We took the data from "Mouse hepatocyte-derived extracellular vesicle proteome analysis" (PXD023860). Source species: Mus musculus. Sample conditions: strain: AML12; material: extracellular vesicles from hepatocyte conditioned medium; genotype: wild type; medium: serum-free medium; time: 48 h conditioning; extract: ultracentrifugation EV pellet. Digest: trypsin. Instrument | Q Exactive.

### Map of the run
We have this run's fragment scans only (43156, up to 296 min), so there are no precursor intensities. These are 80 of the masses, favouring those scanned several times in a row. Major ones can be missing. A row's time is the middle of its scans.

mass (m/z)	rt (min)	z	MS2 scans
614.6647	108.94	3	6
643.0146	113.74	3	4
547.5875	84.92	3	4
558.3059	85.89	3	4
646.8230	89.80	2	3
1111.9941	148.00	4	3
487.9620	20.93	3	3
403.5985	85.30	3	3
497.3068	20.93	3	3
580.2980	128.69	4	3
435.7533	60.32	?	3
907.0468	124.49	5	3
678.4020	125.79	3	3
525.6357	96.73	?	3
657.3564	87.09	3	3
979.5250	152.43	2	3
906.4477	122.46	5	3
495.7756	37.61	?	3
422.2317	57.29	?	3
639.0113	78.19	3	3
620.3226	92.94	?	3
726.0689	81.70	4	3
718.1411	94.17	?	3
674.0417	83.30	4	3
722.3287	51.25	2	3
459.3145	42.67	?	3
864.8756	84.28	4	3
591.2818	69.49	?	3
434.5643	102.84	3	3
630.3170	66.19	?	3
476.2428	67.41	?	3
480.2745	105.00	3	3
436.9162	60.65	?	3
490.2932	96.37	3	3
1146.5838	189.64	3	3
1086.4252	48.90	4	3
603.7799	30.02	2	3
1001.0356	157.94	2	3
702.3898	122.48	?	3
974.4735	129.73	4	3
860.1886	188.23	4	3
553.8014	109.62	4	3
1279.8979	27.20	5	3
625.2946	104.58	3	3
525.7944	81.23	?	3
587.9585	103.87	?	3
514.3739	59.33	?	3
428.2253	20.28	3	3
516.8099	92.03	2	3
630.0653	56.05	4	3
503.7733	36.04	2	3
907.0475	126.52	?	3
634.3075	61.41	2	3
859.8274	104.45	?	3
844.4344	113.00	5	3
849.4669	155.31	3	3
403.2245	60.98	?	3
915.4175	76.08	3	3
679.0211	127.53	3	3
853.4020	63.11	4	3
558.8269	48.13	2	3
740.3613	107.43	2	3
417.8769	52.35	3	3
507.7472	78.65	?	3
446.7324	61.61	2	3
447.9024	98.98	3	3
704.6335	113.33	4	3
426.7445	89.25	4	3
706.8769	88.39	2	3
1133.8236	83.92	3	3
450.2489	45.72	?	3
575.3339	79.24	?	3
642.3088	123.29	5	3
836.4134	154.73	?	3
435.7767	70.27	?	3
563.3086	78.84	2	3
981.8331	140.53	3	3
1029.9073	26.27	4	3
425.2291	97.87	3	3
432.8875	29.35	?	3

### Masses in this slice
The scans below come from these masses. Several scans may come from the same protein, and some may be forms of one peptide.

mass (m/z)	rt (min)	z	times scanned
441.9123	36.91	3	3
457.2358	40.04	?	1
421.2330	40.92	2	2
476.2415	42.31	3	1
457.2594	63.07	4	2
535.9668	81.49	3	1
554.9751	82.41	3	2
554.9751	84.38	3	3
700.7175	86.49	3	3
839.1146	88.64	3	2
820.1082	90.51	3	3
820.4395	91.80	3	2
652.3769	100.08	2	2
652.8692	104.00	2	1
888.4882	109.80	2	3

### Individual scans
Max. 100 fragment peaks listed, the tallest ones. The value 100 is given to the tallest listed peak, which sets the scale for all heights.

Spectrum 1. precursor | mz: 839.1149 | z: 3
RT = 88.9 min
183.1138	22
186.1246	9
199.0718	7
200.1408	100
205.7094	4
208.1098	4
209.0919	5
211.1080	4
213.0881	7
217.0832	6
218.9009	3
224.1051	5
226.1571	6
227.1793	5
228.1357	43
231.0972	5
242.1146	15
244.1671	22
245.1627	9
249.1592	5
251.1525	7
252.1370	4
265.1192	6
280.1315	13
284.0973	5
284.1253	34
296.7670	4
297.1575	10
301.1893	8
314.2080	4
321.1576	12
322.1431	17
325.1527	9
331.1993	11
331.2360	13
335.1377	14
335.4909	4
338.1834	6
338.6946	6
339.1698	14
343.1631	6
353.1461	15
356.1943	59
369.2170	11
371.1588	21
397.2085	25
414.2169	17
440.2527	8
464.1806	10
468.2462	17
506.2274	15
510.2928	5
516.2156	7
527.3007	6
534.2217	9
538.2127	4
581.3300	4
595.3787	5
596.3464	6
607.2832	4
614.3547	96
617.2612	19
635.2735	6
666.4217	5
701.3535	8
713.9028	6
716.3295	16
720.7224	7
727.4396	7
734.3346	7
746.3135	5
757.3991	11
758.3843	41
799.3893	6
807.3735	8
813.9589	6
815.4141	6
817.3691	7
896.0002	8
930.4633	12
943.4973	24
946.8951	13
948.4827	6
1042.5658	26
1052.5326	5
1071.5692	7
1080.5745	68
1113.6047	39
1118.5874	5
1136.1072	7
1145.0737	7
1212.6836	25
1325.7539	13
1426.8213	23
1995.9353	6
Peptide call: NLQPGSEYTVTLVAVK(cam)GNQQSPK, probability 75% / something unlisted, probability 25%
Peak labels:
200.1408 → a2
1080.5745 → y20 2+
356.1943 → b3
228.1357 → b2
758.3843 → y7
1113.6047 → y10
1042.5658 → y9
1212.6836 → y11
943.4973 → y8
1426.8213 → y13
244.1671 → y2
371.1588 → internal-PGSE
242.1146 → internal-PGS
339.1698 → b3-NH3
1325.7539 → y12
331.1993 → y3
534.2217 → internal-PGSEY
701.3535 → y6
199.0718 → internal-SE-H2O
1071.5692 → y20-H2O 2+
720.7224 → y20 3+
635.2735 → internal-PGSEYT
813.9589 → y15 2+
217.0832 → internal-SE
713.9028 → y13 2+
338.1834 → b3-H2O
226.1571 → y2-H2O
265.1192 → internal-YT
224.1051 → internal-PGS-H2O
211.1080 → b2-NH3
314.2080 → internal-VTL

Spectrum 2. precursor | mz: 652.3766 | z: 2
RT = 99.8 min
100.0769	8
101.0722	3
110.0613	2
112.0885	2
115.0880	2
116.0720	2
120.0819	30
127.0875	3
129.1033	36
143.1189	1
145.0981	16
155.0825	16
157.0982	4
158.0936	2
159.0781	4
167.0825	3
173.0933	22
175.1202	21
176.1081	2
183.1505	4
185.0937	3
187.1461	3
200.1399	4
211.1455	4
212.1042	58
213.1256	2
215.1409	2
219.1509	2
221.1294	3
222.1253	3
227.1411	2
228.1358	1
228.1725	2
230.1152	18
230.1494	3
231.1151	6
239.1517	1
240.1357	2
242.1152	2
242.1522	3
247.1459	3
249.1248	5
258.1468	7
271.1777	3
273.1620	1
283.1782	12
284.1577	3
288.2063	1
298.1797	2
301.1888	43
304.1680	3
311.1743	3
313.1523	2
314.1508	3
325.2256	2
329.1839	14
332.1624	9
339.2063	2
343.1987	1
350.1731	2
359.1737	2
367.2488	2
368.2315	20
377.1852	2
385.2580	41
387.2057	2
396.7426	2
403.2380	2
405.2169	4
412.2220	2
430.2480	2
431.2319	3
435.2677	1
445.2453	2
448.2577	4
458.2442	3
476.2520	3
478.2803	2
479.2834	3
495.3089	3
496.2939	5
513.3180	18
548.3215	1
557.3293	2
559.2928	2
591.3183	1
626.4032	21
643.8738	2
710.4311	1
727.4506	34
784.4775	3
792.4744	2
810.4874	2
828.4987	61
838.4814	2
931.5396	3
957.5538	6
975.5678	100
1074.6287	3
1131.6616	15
Peptide call: ATGVFTTLQPLR, probability 99%
Peak labels:
975.5678 → y8
828.4987 → y7
212.1042 → b3-H2O
301.1888 → a4
385.2580 → y3
129.1033 → internal-GV-CO
727.4506 → y6
120.0819 → Imm-F
173.0933 → b2
175.1202 → y1
626.4032 → y5
368.2315 → y3-NH3
230.1152 → b3
513.3180 → y4
145.0981 → a2
155.0825 → b2-H2O
1131.6616 → y10
329.1839 → b4
332.1624 → internal-FTT-H2O
258.1468 → internal-TGV
957.5538 → y8-H2O
231.1151 → internal-FT-H2O
496.2939 → y4-NH3
249.1248 → internal-FT
448.2577 → a5
183.1505 → internal-PL-CO
157.0982 → internal-GV
211.1455 → internal-PL
405.2169 → internal-TGVF
159.0781 → internal-TG
495.3089 → y4-H2O
479.2834 → y8-H2O 2+
221.1294 → internal-FT-CO
1074.6287 → y9
271.1777 → y2-NH3
101.0722 → Imm-Q
311.1743 → b4-H2O
476.2520 → b5
242.1522 → internal-LQ
304.1680 → internal-GVF
247.1459 → internal-VF
458.2442 → b5-H2O
187.1461 → internal-TL-CO
240.1357 → internal-TGV-H2O
559.2928 → b6-H2O
158.0936 → y1-NH3
557.3293 → y10-H2O 2+
810.4874 → y7-H2O
350.1731 → internal-FTT
339.2063 → internal-LQP
215.1409 → internal-TL
219.1509 → internal-VF-CO
367.2488 → y3-H2O
112.0885 → Imm-R-NH3
343.1987 → internal-TLQ
288.2063 → y2
710.4311 → y6-NH3

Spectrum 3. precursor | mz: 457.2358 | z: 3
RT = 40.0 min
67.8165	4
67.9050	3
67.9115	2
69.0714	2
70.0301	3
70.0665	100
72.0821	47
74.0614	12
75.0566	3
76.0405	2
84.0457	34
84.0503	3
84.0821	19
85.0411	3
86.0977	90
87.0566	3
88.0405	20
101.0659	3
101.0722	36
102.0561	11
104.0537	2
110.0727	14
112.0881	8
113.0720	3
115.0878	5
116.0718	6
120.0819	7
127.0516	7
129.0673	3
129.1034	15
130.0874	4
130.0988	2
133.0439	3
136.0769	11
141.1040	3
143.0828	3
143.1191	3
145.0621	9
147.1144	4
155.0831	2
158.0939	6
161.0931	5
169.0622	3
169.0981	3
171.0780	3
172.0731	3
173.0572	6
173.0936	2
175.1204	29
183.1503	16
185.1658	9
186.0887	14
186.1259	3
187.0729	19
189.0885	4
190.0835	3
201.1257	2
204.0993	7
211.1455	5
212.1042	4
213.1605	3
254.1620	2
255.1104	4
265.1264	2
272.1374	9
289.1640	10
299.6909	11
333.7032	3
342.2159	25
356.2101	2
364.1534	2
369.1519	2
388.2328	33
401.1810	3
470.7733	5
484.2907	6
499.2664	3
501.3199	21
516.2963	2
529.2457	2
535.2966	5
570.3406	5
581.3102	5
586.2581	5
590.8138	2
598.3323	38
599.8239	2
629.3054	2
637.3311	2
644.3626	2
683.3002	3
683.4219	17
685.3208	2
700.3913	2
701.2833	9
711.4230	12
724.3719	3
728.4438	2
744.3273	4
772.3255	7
Peptide call: DGQERDAPIVNR, probability 99%
Peak labels:
70.0665 → Imm-P
86.0977 → Imm-L/I
72.0821 → Imm-V
101.0722 → Imm-Q
84.0457 → Imm-E-H2O
388.2328 → y3
175.1204 → y1
501.3199 → y4
88.0405 → a1
187.0729 → internal-DA
183.1503 → internal-PI-CO
186.0887 → internal-GQ
102.0561 → Imm-E
299.6909 → y5 2+
289.1640 → y2
701.2833 → b6
272.1374 → y2-NH3
185.1658 → internal-IV-CO
145.0621 → a2
112.0881 → Imm-R-NH3
772.3255 → b7
484.2907 → y4-NH3
158.0939 → y1-NH3
173.0572 → b2
535.2966 → y9 2+
470.7733 → y8 2+
211.1455 → internal-PI
586.2581 → b5
744.3273 → a7
87.0566 → Imm-N
401.1810 → internal-ERD
169.0981 → internal-AP
141.1040 → internal-AP-CO
213.1605 → internal-IV
590.8138 → y10-NH3 2+

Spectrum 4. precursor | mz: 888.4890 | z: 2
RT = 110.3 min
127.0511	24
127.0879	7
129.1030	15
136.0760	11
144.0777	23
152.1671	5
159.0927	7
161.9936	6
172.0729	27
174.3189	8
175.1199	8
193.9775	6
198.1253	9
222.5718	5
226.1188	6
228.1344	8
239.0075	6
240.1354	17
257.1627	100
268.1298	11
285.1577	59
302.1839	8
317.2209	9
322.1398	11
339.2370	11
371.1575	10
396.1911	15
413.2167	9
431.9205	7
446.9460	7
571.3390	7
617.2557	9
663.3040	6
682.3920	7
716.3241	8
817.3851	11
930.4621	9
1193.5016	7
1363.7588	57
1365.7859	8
Peptide call: (cam)-NLQPGSEYTVTLVAVK, probability 35% / something unlisted, probability 65%
Peak labels:
257.1627 → a2
285.1577 → b2
1363.7588 → y13
172.0729 → b1
144.0777 → a1
396.1911 → b3-NH3
129.1030 → y1-H2O
268.1298 → b2-NH3
136.0760 → Imm-Y
371.1575 → internal-PGSE
198.1253 → internal-QP-CO
413.2167 → b3
317.2209 → y3
226.1188 → internal-QP

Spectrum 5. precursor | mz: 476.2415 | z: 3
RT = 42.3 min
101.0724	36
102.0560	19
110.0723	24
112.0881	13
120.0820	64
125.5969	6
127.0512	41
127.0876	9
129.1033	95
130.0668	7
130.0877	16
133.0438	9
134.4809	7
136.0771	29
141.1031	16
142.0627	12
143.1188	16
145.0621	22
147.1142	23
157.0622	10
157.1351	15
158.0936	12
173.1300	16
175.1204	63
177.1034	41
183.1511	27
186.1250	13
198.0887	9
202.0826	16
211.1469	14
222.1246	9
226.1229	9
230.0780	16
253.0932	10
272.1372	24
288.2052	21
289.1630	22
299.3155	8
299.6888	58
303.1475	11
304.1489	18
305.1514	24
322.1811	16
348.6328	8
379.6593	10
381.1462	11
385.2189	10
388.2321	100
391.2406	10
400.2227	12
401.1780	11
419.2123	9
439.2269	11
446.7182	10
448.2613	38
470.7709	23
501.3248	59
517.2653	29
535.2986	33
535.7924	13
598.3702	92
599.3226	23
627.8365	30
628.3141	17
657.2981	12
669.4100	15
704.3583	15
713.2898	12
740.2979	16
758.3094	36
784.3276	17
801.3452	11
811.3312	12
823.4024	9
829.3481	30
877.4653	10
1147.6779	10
Compared with scan 3, the neutral mass is about 57.02 Da heavier. Shared peaks include that scan's y1, y2, y3, y5 2+, y8 2+ and y9 2+. Shifted by that mass: scan 3's b2 to 230.0780, b6 to 758.3094, b7 to 829.3481.
Peptide call: (cam)-DGQERDAPIVNR, probability 85% / something unlisted, probability 15%
Peak labels:
388.2321 → y3
598.3702 → y5
175.1204 → y1
299.6888 → y5 2+
101.0724 → Imm-Q
758.3094 → b6
535.2986 → y9 2+
627.8365 → y11 2+
829.3481 → b7
272.1372 → y2-NH3
470.7709 → y8 2+
599.3226 → y10 2+
145.0621 → a1
289.1630 → y2
102.0560 → Imm-E
230.0780 → b2
740.2979 → b6-H2O
202.0826 → a2
669.4100 → y6
112.0881 → Imm-R-NH3
158.0936 → y1-NH3
811.3312 → b7-H2O
401.1780 → internal-ERD
379.6593 → b6 2+

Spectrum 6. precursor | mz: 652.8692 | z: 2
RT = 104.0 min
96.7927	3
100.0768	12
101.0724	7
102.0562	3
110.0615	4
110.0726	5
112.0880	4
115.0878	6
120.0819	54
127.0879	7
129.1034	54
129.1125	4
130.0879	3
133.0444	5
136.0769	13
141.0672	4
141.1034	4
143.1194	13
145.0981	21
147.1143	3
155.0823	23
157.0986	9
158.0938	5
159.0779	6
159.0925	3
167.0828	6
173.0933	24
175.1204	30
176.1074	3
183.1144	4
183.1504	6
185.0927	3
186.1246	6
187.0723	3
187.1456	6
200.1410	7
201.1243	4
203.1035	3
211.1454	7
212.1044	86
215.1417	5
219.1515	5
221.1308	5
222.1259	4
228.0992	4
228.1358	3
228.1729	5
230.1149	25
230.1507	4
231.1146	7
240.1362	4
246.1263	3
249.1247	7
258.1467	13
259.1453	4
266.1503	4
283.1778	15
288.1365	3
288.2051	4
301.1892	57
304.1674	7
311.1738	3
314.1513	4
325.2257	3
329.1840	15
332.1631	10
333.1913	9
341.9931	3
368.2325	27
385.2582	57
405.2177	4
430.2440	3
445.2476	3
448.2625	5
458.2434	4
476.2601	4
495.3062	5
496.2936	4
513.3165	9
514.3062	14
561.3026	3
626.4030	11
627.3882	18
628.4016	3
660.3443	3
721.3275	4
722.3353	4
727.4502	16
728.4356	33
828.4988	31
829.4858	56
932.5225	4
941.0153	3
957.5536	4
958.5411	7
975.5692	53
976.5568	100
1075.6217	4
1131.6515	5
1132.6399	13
Against scan 2, this peptide measures about 0.99 Da heavier. Recurring here: that scan's b2, b3, b4, y1, y2 and y3. Moved by the same mass: scan 2's y4 to 514.3062, y5 to 627.3882, y6 to 728.4356, y7 to 829.4858, y8 to 976.5568.
Peptide call: ATGVFTTLQ(deam)PLR, probability 90%
Peak labels:
976.5568 → y8
212.1044 → b3-H2O
301.1892 → a4
385.2582 → y3
829.4858 → y7
129.1034 → internal-GV-CO
120.0819 → Imm-F
728.4356 → y6
175.1204 → y1
368.2325 → y3-NH3
230.1149 → b3
173.0933 → b2
155.0823 → b2-H2O
145.0981 → a2
627.3882 → y5
329.1840 → b4
514.3062 → y4
1132.6399 → y10
258.1467 → internal-TGV
157.0986 → internal-GV
231.1146 → internal-FT-H2O
958.5411 → y8-H2O
249.1247 → internal-FT
211.1454 → internal-PL
304.1674 → internal-GVF
183.1504 → internal-PL-CO
159.0779 → internal-TG
187.1456 → internal-TL-CO
221.1308 → internal-FT-CO
215.1417 → internal-TL
158.0938 → y1-NH3
458.2434 → b5-H2O
405.2177 → internal-TGVF
240.1362 → internal-TGV-H2O
112.0880 → Imm-R-NH3
288.2051 → y2
141.0672 → internal-TG-H2O
496.2936 → y4-H2O
1075.6217 → y9
311.1738 → b4-H2O
203.1035 → internal-TT
185.0927 → internal-TT-H2O
660.3443 → b7-H2O

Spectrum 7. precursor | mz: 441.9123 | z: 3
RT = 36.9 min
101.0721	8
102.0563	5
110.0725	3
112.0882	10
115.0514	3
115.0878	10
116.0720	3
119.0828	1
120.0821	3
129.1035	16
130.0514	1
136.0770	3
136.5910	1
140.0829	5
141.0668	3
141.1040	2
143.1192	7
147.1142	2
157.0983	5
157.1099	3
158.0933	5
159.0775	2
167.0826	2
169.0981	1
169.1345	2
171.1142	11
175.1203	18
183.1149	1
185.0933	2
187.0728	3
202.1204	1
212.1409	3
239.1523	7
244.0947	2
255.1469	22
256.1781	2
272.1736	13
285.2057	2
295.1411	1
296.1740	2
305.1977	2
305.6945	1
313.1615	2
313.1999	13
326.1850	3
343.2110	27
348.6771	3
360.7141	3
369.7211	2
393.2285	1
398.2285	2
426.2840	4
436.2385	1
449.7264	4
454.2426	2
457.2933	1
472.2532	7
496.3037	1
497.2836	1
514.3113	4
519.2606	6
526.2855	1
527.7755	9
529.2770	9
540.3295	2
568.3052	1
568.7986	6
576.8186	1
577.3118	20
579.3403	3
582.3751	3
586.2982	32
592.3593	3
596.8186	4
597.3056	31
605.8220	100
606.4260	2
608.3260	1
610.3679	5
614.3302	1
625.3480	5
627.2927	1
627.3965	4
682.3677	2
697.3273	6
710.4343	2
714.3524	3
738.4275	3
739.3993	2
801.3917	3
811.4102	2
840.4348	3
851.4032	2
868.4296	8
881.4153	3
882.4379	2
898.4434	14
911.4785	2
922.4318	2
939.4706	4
Peptide call: LGVRPSQGGEAPR, probability 99%
Peak labels:
605.8220 → y12 2+
586.2982 → y6
597.3056 → y12-NH3 2+
343.2110 → y3
255.1469 → y2-NH3
577.3118 → y11 2+
175.1203 → y1
129.1035 → internal-GV-CO
898.4434 → y9
313.1999 → internal-GVR
272.1736 → y2
171.1142 → b2
112.0882 → Imm-R-NH3
529.2770 → y5
527.7755 → y10 2+
101.0721 → Imm-Q
143.1192 → a2
472.2532 → y4
568.7986 → y11-NH3 2+
697.3273 → y7-NH3
519.2606 → y10-NH3 2+
157.0983 → internal-GV
610.3679 → b6
158.0933 → y1-NH3
102.0563 → Imm-E
426.2840 → b4
596.8186 → y12-H2O 2+
449.7264 → y9 2+
592.3593 → b6-H2O
157.1099 → y1-H2O
738.4275 → b7
187.0728 → internal-GE
801.3917 → y8
115.0514 → internal-GG
326.1850 → y3-NH3
348.6771 → y7-H2O 2+
881.4153 → y9-NH3
582.3751 → a6
714.3524 → y7
360.7141 → b7-H2O 2+
710.4343 → a7
454.2426 → y4-H2O
244.0947 → internal-GGE
185.0933 → internal-PS
141.1040 → internal-AP-CO
398.2285 → b8 2+
369.7211 → b7 2+
159.0775 → internal-GE-CO
256.1781 → internal-VR
167.0826 → internal-PS-H2O
568.3052 → y11-H2O 2+
436.2385 → prec-NH3 3+
169.0981 → internal-AP
136.5910 → y2 2+

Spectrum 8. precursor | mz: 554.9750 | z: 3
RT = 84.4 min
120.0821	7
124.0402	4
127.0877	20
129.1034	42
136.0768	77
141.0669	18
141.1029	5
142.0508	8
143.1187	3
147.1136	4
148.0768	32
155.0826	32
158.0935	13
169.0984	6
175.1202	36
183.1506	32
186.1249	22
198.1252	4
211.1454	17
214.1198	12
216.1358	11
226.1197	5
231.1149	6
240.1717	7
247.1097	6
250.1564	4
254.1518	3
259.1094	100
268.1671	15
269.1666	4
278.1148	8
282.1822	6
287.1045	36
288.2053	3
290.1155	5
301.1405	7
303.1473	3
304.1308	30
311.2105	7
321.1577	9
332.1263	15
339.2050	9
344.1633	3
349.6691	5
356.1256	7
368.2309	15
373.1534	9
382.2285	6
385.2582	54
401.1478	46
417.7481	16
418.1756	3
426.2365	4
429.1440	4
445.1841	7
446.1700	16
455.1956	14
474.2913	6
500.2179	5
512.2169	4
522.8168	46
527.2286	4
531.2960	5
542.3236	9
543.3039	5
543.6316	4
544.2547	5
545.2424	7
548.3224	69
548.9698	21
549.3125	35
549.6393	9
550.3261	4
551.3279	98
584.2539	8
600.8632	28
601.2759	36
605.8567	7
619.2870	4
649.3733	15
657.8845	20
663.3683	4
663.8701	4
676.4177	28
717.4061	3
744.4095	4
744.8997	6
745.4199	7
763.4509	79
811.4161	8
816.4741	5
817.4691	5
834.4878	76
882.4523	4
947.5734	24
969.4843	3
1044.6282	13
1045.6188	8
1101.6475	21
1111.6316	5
Peptide call: (cam)-QYNVGPLASKYPLR, probability 30% / something unlisted, probability 70%
Peak labels:
551.3279 → y10 2+
763.4509 → y6
136.0768 → Imm-Y
834.4878 → y7
548.3224 → y4
385.2582 → y3
522.8168 → y9 2+
175.1202 → y1
601.2759 → b5-H2O
183.1506 → internal-PL-CO
155.0826 → internal-GP
600.8632 → y11 2+
676.4177 → y5
947.5734 → y8
186.1249 → internal-NV-CO
1101.6475 → y10
548.9698 → prec-H2O 3+
127.0877 → internal-GP-CO
657.8845 → y12 2+
211.1454 → internal-PL
446.1700 → b3-NH3
417.7481 → y7 2+
649.3733 → y12-NH3 2+
268.1671 → internal-GPL
332.1263 → b2-NH3
368.2309 → y3-NH3
1044.6282 → y9
158.0935 → a1
214.1198 → internal-NV
216.1358 → internal-SK
321.1577 → a2
339.2050 → internal-GPLA
542.3236 → y10-H2O 2+
278.1148 → internal-YN
811.4161 → b7-H2O
545.2424 → b4-NH3
445.1841 → b3-H2O
382.2285 → y6 2+
744.8997 → b13 2+
282.1822 → internal-PLA
474.2913 → y8 2+
817.4691 → y7-NH3
816.4741 → y7-H2O
531.2960 → y4-NH3
544.2547 → b4-H2O
882.4523 → b8-H2O
619.2870 → b5
198.1252 → internal-SK-H2O
969.4843 → b9-H2O
288.2053 → y2
254.1518 → internal-VGP

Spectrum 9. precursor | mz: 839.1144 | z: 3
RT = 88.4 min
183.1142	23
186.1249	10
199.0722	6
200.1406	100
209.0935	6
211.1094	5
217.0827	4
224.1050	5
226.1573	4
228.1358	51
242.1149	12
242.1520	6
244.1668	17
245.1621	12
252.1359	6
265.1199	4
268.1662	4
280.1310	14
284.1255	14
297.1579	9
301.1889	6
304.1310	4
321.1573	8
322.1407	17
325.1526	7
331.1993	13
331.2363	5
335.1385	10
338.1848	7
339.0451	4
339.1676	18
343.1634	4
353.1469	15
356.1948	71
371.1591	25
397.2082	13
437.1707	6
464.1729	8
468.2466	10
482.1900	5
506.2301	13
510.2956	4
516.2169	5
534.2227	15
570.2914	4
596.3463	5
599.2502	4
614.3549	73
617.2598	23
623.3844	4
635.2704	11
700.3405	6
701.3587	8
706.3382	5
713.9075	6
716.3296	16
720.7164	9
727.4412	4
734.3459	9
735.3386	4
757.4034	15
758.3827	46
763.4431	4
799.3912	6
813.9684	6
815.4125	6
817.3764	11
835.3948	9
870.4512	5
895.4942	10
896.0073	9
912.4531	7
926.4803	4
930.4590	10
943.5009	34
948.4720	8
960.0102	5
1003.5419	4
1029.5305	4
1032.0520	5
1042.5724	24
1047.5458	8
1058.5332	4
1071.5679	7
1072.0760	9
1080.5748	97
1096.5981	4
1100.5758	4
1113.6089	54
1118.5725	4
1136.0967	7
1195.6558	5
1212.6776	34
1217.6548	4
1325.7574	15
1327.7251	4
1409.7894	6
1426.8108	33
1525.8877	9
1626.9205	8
Peptide call: NLQPGSEYTVTLVAVK(cam)GNQQSPK, probability 75% / something unlisted, probability 25%
Peak labels:
200.1406 → a2
1080.5748 → y20 2+
356.1948 → b3
1113.6089 → y10
228.1358 → b2
758.3827 → y7
1212.6776 → y11
943.5009 → y8
1426.8108 → y13
371.1591 → internal-PGSE
1042.5724 → y9
339.1676 → b3-NH3
244.1668 → y2
534.2227 → internal-PGSEY
1325.7574 → y12
331.1993 → y3
242.1149 → internal-PGS
635.2704 → internal-PGSEYT
895.4942 → y16 2+
720.7164 → y20 3+
1072.0760 → y20-H2O 2+ iso1
1525.8877 → y14
701.3587 → y6
1626.9205 → y15
338.1848 → b3-H2O
1136.0967 → y21-NH3 2+
1071.5679 → y20-H2O 2+
242.1520 → internal-LQ
813.9684 → y15 2+
437.1707 → internal-GSEY
199.0722 → internal-SE-H2O
713.9075 → y13 2+
1409.7894 → y13-NH3
1032.0520 → y19 2+
224.1050 → internal-PGS-H2O
1195.6558 → y11-NH3
211.1094 → b2-NH3
763.4431 → y14 2+
226.1573 → y2-H2O
217.0827 → internal-SE
926.4803 → y8-NH3
1003.5419 → y18 2+
265.1199 → internal-YT
570.2914 → y5-NH3

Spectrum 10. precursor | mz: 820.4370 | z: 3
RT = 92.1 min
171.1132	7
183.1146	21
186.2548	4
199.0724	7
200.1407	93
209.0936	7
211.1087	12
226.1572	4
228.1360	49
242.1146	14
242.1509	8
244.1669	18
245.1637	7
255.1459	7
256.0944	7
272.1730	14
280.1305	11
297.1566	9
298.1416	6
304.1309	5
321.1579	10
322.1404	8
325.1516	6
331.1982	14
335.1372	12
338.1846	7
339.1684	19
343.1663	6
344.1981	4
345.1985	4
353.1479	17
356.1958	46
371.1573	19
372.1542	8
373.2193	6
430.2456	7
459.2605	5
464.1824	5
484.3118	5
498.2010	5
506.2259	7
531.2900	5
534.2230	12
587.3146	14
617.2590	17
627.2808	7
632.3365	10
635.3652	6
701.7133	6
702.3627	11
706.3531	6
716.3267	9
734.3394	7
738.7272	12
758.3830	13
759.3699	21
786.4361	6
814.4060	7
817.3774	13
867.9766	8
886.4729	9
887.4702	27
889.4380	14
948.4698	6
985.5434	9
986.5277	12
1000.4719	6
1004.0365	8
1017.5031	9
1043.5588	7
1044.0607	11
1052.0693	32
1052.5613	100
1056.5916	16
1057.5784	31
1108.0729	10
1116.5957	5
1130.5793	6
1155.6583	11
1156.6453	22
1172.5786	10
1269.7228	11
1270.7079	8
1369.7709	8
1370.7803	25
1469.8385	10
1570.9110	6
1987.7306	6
Peptide call: NLQPGSEYTVTLVAVKGN(deam)QQSPK, probability 95%
Peak labels:
1052.5613 → y20 2+
200.1407 → a2
228.1360 → b2
356.1958 → b3
1057.5784 → y10
887.4702 → y8
1370.7803 → y13
1156.6453 → y11
759.3699 → y7
371.1573 → internal-PGSE
339.1684 → b3-NH3
244.1669 → y2
242.1146 → internal-PGS
587.3146 → y5
331.1982 → y3
211.1087 → b2-NH3
534.2230 → internal-PGSEY
986.5277 → y9
1044.0607 → y20-NH3 2+
1269.7228 → y12
1172.5786 → b11-H2O
1469.8385 → y14
1108.0729 → y21-NH3 2+
372.1542 → internal-N(deam)QQ
1004.0365 → y19 2+
242.1509 → internal-LQ
1043.5588 → y20-H2O 2+
338.1846 → b3-H2O
171.1132 → internal-VA
343.1663 → y6-NH3 2+
1570.9110 → y15
635.3652 → y12 2+
1116.5957 → y21 2+
459.2605 → y4
226.1572 → y2-H2O

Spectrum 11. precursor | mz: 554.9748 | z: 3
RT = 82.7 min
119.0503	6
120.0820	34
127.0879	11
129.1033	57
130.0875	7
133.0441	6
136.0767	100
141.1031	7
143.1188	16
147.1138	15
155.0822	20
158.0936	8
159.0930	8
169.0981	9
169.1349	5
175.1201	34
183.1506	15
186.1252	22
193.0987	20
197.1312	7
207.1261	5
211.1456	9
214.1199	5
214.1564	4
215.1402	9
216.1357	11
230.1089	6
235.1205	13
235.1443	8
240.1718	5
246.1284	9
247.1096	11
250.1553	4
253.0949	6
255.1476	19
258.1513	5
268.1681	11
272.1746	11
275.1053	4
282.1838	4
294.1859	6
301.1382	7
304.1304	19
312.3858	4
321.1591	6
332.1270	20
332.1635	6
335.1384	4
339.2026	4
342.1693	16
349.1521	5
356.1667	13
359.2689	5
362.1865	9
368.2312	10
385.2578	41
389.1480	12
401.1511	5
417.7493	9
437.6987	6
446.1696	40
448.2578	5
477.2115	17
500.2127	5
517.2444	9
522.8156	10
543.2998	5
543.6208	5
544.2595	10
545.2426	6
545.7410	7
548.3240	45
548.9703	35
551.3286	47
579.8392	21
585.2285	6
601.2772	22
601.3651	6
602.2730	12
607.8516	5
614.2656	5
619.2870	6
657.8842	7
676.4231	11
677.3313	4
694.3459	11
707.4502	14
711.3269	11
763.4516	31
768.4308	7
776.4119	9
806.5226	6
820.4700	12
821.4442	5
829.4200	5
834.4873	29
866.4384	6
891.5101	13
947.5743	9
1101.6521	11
Peptide call: (cam)-QYNVGPLASKYPLR, probability 40% / something unlisted, probability 60%
Peak labels:
136.0767 → Imm-Y
551.3286 → y10 2+
548.3240 → y4
385.2578 → y3
446.1696 → b3-NH3
548.9703 → prec-H2O 3+
175.1201 → y1
763.4516 → y6
834.4873 → y7
601.2772 → b5-H2O
186.1252 → internal-NV-CO
155.0822 → internal-GP
332.1270 → b2-NH3
183.1506 → internal-PL-CO
127.0879 → internal-GP-CO
676.4231 → y5
268.1681 → internal-GPL
1101.6521 → y10
216.1357 → internal-SK
368.2312 → y3-NH3
522.8156 → y9 2+
544.2595 → b4-H2O
211.1456 → internal-PL
947.5743 → y8
417.7493 → y7 2+
158.0936 → a1
657.8842 → y12 2+
545.2426 → b4-NH3
321.1591 → a2
619.2870 → b5
214.1199 → internal-NV
349.1521 → b2
829.4200 → b7
282.1838 → internal-PLA
339.2026 → internal-GPLA

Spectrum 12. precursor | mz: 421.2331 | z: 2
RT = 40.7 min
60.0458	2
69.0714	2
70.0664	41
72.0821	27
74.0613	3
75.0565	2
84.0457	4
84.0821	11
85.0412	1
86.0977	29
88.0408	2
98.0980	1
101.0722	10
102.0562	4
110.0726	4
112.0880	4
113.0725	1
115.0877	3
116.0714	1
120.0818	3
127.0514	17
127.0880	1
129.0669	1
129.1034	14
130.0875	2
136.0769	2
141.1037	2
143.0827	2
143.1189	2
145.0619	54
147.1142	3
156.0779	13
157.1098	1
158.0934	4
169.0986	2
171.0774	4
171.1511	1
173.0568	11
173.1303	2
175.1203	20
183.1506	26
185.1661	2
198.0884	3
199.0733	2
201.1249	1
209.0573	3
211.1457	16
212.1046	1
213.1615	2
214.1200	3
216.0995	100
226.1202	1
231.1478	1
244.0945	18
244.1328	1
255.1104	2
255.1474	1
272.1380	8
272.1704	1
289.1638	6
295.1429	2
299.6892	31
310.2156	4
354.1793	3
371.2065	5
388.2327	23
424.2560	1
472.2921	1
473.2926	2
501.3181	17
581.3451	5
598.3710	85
Compared with scan 3, the neutral mass is about 528.23 Da lighter. Recurring here: that scan's y1, y2, y3, y4 and y5 2+. Moved by the same mass: scan 3's b7 to 244.0945 (b2 here).
Peptide call: (cam)-DAPIVNR, probability 85% / D(cam)APIVNR, probability 5%
Too few site-determining ions to place the modification firmly.
Peak labels, taking the likeliest candidate:
216.0995 → a2
598.3710 → y5
145.0619 → a1
70.0664 → Imm-P
299.6892 → y5 2+
86.0977 → Imm-L/I
72.0821 → Imm-V
183.1506 → internal-PI-CO
388.2327 → y3
175.1203 → y1
244.0945 → b2
501.3181 → y4
211.1457 → internal-PI
173.0568 → b1
272.1380 → y2-NH3
289.1638 → y2
581.3451 → y5-NH3
371.2065 → y3-NH3
158.0934 → y1-NH3
310.2156 → internal-PIV
112.0880 → Imm-R-NH3
214.1200 → internal-VN
88.0408 → Imm-D
169.0986 → internal-AP
185.1661 → internal-IV-CO
141.1037 → internal-AP-CO
213.1615 → internal-IV
424.2560 → internal-PIVN
157.1098 → y1-H2O

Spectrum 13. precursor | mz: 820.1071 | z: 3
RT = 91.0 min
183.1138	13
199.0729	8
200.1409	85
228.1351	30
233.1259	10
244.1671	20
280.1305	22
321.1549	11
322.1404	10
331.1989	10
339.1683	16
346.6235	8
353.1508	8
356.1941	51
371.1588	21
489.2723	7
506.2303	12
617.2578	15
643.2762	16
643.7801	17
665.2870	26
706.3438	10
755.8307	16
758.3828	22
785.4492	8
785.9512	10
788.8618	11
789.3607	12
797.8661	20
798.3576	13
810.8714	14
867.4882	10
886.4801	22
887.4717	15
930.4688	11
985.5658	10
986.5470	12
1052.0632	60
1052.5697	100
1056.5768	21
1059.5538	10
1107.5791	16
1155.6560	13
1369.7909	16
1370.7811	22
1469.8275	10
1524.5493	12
Relative to scan 10, this peptide measures about 0.99 Da lighter. The peaks in common include scan 10's b2, b3, y2 and y3. Moved by the same mass: that scan's y7 to 758.3828, y8 to 886.4801, y10 to 1056.5768, y11 to 1155.6560, y13 to 1369.7909.
Peptide call: NLQPGSEYTVTLVAVKGNQQSPK, probability 90%
Peak labels:
1052.5697 → y20 2+ iso1
200.1409 → a2
1052.0632 → y20 2+
356.1941 → b3
228.1351 → b2
886.4801 → y8
758.3828 → y7
371.1588 → internal-PGSE
1056.5768 → y10
244.1671 → y2
1107.5791 → y21-NH3 2+
339.1683 → b3-NH3
1369.7909 → y13
1155.6560 → y11
331.1989 → y3
785.9512 → y15 2+ iso1
785.4492 → y15 2+

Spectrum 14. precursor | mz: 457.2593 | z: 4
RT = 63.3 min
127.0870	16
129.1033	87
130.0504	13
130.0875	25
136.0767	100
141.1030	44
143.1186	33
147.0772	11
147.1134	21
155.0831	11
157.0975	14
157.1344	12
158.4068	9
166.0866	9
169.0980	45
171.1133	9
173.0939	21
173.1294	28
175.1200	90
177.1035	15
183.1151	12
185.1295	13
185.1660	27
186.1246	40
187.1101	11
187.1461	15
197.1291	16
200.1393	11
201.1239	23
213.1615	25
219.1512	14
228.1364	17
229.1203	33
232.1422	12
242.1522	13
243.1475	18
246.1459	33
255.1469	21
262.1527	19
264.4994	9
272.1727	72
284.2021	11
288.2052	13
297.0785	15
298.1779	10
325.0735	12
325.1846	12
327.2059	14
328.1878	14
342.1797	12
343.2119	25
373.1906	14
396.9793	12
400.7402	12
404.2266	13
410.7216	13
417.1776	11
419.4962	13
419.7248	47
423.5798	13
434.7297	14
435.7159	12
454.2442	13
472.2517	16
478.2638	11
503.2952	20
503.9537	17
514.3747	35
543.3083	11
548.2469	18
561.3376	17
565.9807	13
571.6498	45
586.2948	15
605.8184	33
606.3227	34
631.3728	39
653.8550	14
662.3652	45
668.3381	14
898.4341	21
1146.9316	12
Relative to scan 7, the neutral mass is about 502.29 Da heavier. The peaks in common include scan 7's y1, y2, y3, y4, y6, y9 and y12 2+.
Peptide call: (cam)-IGFKLGVRPSQGGEAPR, probability 65% / IGFK(cam)LGVRPSQGGEAPR, probability 5% / something unlisted, probability 30%
Too few site-determining ions to place the modification firmly.
Peak labels, taking the likeliest candidate:
175.1200 → y1
272.1727 → y2
662.3652 → y13 2+
606.3227 → y12 2+ iso1
143.1186 → a1
605.8184 → y12 2+
343.2119 → y3
255.1469 → y2-NH3
898.4341 → y9
503.2952 → b4
243.1475 → b4-H2O 2+
228.1364 → b2
472.2517 → y4
586.2948 → y6
653.8550 → y13-NH3 2+
454.2442 → y4-H2O
200.1393 → a2
171.1133 → b1

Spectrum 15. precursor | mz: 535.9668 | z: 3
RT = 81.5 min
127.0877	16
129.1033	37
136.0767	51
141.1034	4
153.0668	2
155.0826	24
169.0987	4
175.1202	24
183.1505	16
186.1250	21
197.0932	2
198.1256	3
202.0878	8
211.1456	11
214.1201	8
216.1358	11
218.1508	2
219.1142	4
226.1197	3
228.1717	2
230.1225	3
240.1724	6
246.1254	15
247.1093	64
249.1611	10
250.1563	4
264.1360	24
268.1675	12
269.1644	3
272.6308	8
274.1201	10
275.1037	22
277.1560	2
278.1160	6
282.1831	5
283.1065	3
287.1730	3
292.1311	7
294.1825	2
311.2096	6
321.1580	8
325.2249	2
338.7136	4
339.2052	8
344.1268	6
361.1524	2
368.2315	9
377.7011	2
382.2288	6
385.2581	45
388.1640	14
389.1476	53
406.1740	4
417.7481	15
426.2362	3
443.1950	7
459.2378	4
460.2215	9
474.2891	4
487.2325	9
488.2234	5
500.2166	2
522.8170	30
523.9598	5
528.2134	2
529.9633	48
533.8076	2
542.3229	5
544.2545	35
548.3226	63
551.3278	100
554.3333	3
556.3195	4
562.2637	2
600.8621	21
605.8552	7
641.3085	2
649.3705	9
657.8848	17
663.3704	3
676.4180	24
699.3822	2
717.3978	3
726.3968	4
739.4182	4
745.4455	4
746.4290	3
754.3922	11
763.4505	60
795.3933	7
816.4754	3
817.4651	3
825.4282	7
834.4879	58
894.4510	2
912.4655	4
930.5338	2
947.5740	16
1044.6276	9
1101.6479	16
Peptide call: QYNVGPLASKYPLR, probability 99%
Peak labels:
551.3278 → y10 2+
548.3226 → y4
763.4505 → y6
834.4879 → y7
389.1476 → b3-NH3
136.0767 → Imm-Y
529.9633 → prec-H2O 3+
385.2581 → y3
544.2545 → b5-H2O
522.8170 → y9 2+
264.1360 → a2
175.1202 → y1
155.0826 → internal-GP
676.4180 → y5
275.1037 → b2-NH3
600.8621 → y11 2+
186.1250 → internal-NV-CO
657.8848 → y12 2+
183.1505 → internal-PL-CO
947.5740 → y8
127.0877 → internal-GP-CO
1101.6479 → y10
417.7481 → y7 2+
388.1640 → b3-H2O
268.1675 → internal-GPL
211.1456 → internal-PL
216.1358 → internal-SK
754.3922 → b7-H2O
274.1201 → b2-H2O
649.3705 → y12-NH3 2+
1044.6276 → y9
487.2325 → b4-H2O
368.2315 → y3-NH3
214.1201 → internal-NV
339.2052 → internal-GPLA
825.4282 → b8-H2O
292.1311 → b2
382.2288 → y6 2+
278.1160 → internal-YN
542.3229 → y10-H2O 2+
282.1831 → internal-PLA
474.2891 → y8 2+
406.1740 → b3
912.4655 → b9-H2O
745.4455 → y6-H2O
338.7136 → y5 2+
739.4182 → y13 2+
269.1644 → internal-ASK-H2O
816.4754 → y7-H2O
817.4651 → y7-NH3
746.4290 → y6-NH3
198.1256 → internal-SK-H2O
287.1730 → internal-ASK
562.2637 → b5
641.3085 → b6-H2O

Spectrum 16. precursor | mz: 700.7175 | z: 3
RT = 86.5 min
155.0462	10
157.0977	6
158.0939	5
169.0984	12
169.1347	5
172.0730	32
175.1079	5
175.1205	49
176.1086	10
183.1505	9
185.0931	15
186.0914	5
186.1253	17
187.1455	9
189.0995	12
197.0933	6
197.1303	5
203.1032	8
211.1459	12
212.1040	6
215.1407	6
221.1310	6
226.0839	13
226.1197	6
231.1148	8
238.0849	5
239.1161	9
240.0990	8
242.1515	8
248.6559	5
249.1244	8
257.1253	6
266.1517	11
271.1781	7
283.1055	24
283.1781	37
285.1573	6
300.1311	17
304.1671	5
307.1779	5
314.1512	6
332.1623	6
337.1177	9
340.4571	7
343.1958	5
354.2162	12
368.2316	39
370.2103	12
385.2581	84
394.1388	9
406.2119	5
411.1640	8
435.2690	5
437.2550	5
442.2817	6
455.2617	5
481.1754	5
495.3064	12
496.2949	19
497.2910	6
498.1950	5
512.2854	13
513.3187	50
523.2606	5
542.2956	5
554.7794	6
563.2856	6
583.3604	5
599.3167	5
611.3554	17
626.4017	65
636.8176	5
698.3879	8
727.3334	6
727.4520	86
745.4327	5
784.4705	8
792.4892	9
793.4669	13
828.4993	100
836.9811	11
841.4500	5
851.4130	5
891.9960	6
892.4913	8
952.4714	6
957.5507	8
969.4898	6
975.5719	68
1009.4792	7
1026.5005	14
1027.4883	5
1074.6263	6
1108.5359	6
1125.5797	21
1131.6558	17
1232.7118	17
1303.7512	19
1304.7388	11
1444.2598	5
Compared with scan 2, the neutral mass is about 796.39 Da heavier. Recurring here: that scan's y3, y4, y5, y6, y7, y8, y9 and y10. Shifted by that mass: scan 2's b2 to 969.4898 (b9 here), b3 to 1026.5005 (b10 here), b4 to 1125.5797 (b11 here).
Peptide call: GNQQSPK(cam)ATGVFTTLQPLR, probability 75% / something unlisted, probability 25%
Peak labels:
828.4993 → y7
727.4520 → y6
385.2581 → y3
975.5719 → y8
626.4017 → y5
513.3187 → y4
175.1205 → y1
368.2316 → y3-NH3
283.1781 → internal-PK(cam)
172.0730 → b2
283.1055 → b3-NH3
1125.5797 → b11
496.2949 → y4-NH3
1303.7512 → y12
300.1311 → b3
1232.7118 → y11
1131.6558 → y10
611.3554 → internal-PK(cam)ATGV
185.0931 → internal-SP
1026.5005 → b10
512.2854 → internal-PK(cam)ATG
793.4669 → y14 2+
495.3064 → y4-H2O
370.2103 → internal-SPK(cam)
354.2162 → internal-PK(cam)A
211.1459 → internal-PL
836.9811 → y15 2+
155.0462 → b2-NH3
187.1455 → internal-TL-CO
183.1505 → internal-PL-CO
784.4705 → y14-H2O 2+
249.1244 → internal-FT
242.1515 → internal-LQ
957.5507 → y8-H2O
892.4913 → y16-NH3 2+
411.1640 → b4-NH3
203.1032 → internal-TT
231.1148 → internal-FT-H2O
271.1781 → y2-NH3
1009.4792 → b10-NH3
157.0977 → internal-GV
221.1310 → internal-FT-CO
969.4898 → b9
554.7794 → b11-NH3 2+
952.4714 → b9-NH3
1074.6263 → y9
1108.5359 → b11-NH3
257.1253 → internal-QQ
563.2856 → b11 2+
226.1197 → internal-QP
891.9960 → y16-H2O 2+
215.1407 → internal-TL
158.0939 → y1-NH3
455.2617 → internal-PK(cam)AT
175.1079 → internal-TT-CO
197.1303 → internal-TL-H2O
851.4130 → b8-NH3
304.1671 → internal-GVF
498.1950 → b5-NH3
636.8176 → b12 2+

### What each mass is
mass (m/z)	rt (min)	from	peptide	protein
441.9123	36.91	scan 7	LGVRPSQGGEAPR	Fn1
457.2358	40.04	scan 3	DGQERDAPIVNR	Fn1
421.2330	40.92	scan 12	(cam)-DAPIVNR (site uncertain)	Fn1
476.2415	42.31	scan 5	(cam)-DGQERDAPIVNR	Fn1
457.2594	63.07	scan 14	(cam)-IGFKLGVRPSQGGEAPR (uncertain)	Fn1, if the peptide is right
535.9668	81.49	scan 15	QYNVGPLASKYPLR	Fn1
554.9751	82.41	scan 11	(cam)-QYNVGPLASKYPLR (only a guess)	Fn1, if the peptide is right
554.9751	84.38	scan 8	(cam)-QYNVGPLASKYPLR (only a guess)	Fn1, if the peptide is right
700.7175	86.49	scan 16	GNQQSPK(cam)ATGVFTTLQPLR (uncertain)	Fn1, if the peptide is right
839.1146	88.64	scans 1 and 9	NLQPGSEYTVTLVAVK(cam)GNQQSPK (uncertain)	Fn1, if the peptide is right
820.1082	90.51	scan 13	NLQPGSEYTVTLVAVKGNQQSPK	Fn1
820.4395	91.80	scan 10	NLQPGSEYTVTLVAVKGN(deam)QQSPK	Fn1
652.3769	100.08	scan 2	ATGVFTTLQPLR	Fn1
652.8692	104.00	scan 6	ATGVFTTLQ(deam)PLR	Fn1
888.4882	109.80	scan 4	(cam)-NLQPGSEYTVTLVAVK (only a guess)	Fn1, if the peptide is right

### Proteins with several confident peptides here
- Scans 2, 3, 5, 6, 7, 10, 12, 13 and 15: 6 peptides of Fibronectin (Fn1, P11276). These scans cover residues 1040-1088, 1116-1128 and 1157-1168 of its 2477 residues. Scans 1, 4, 8, 9, 11, 14 and 16 may belong here too.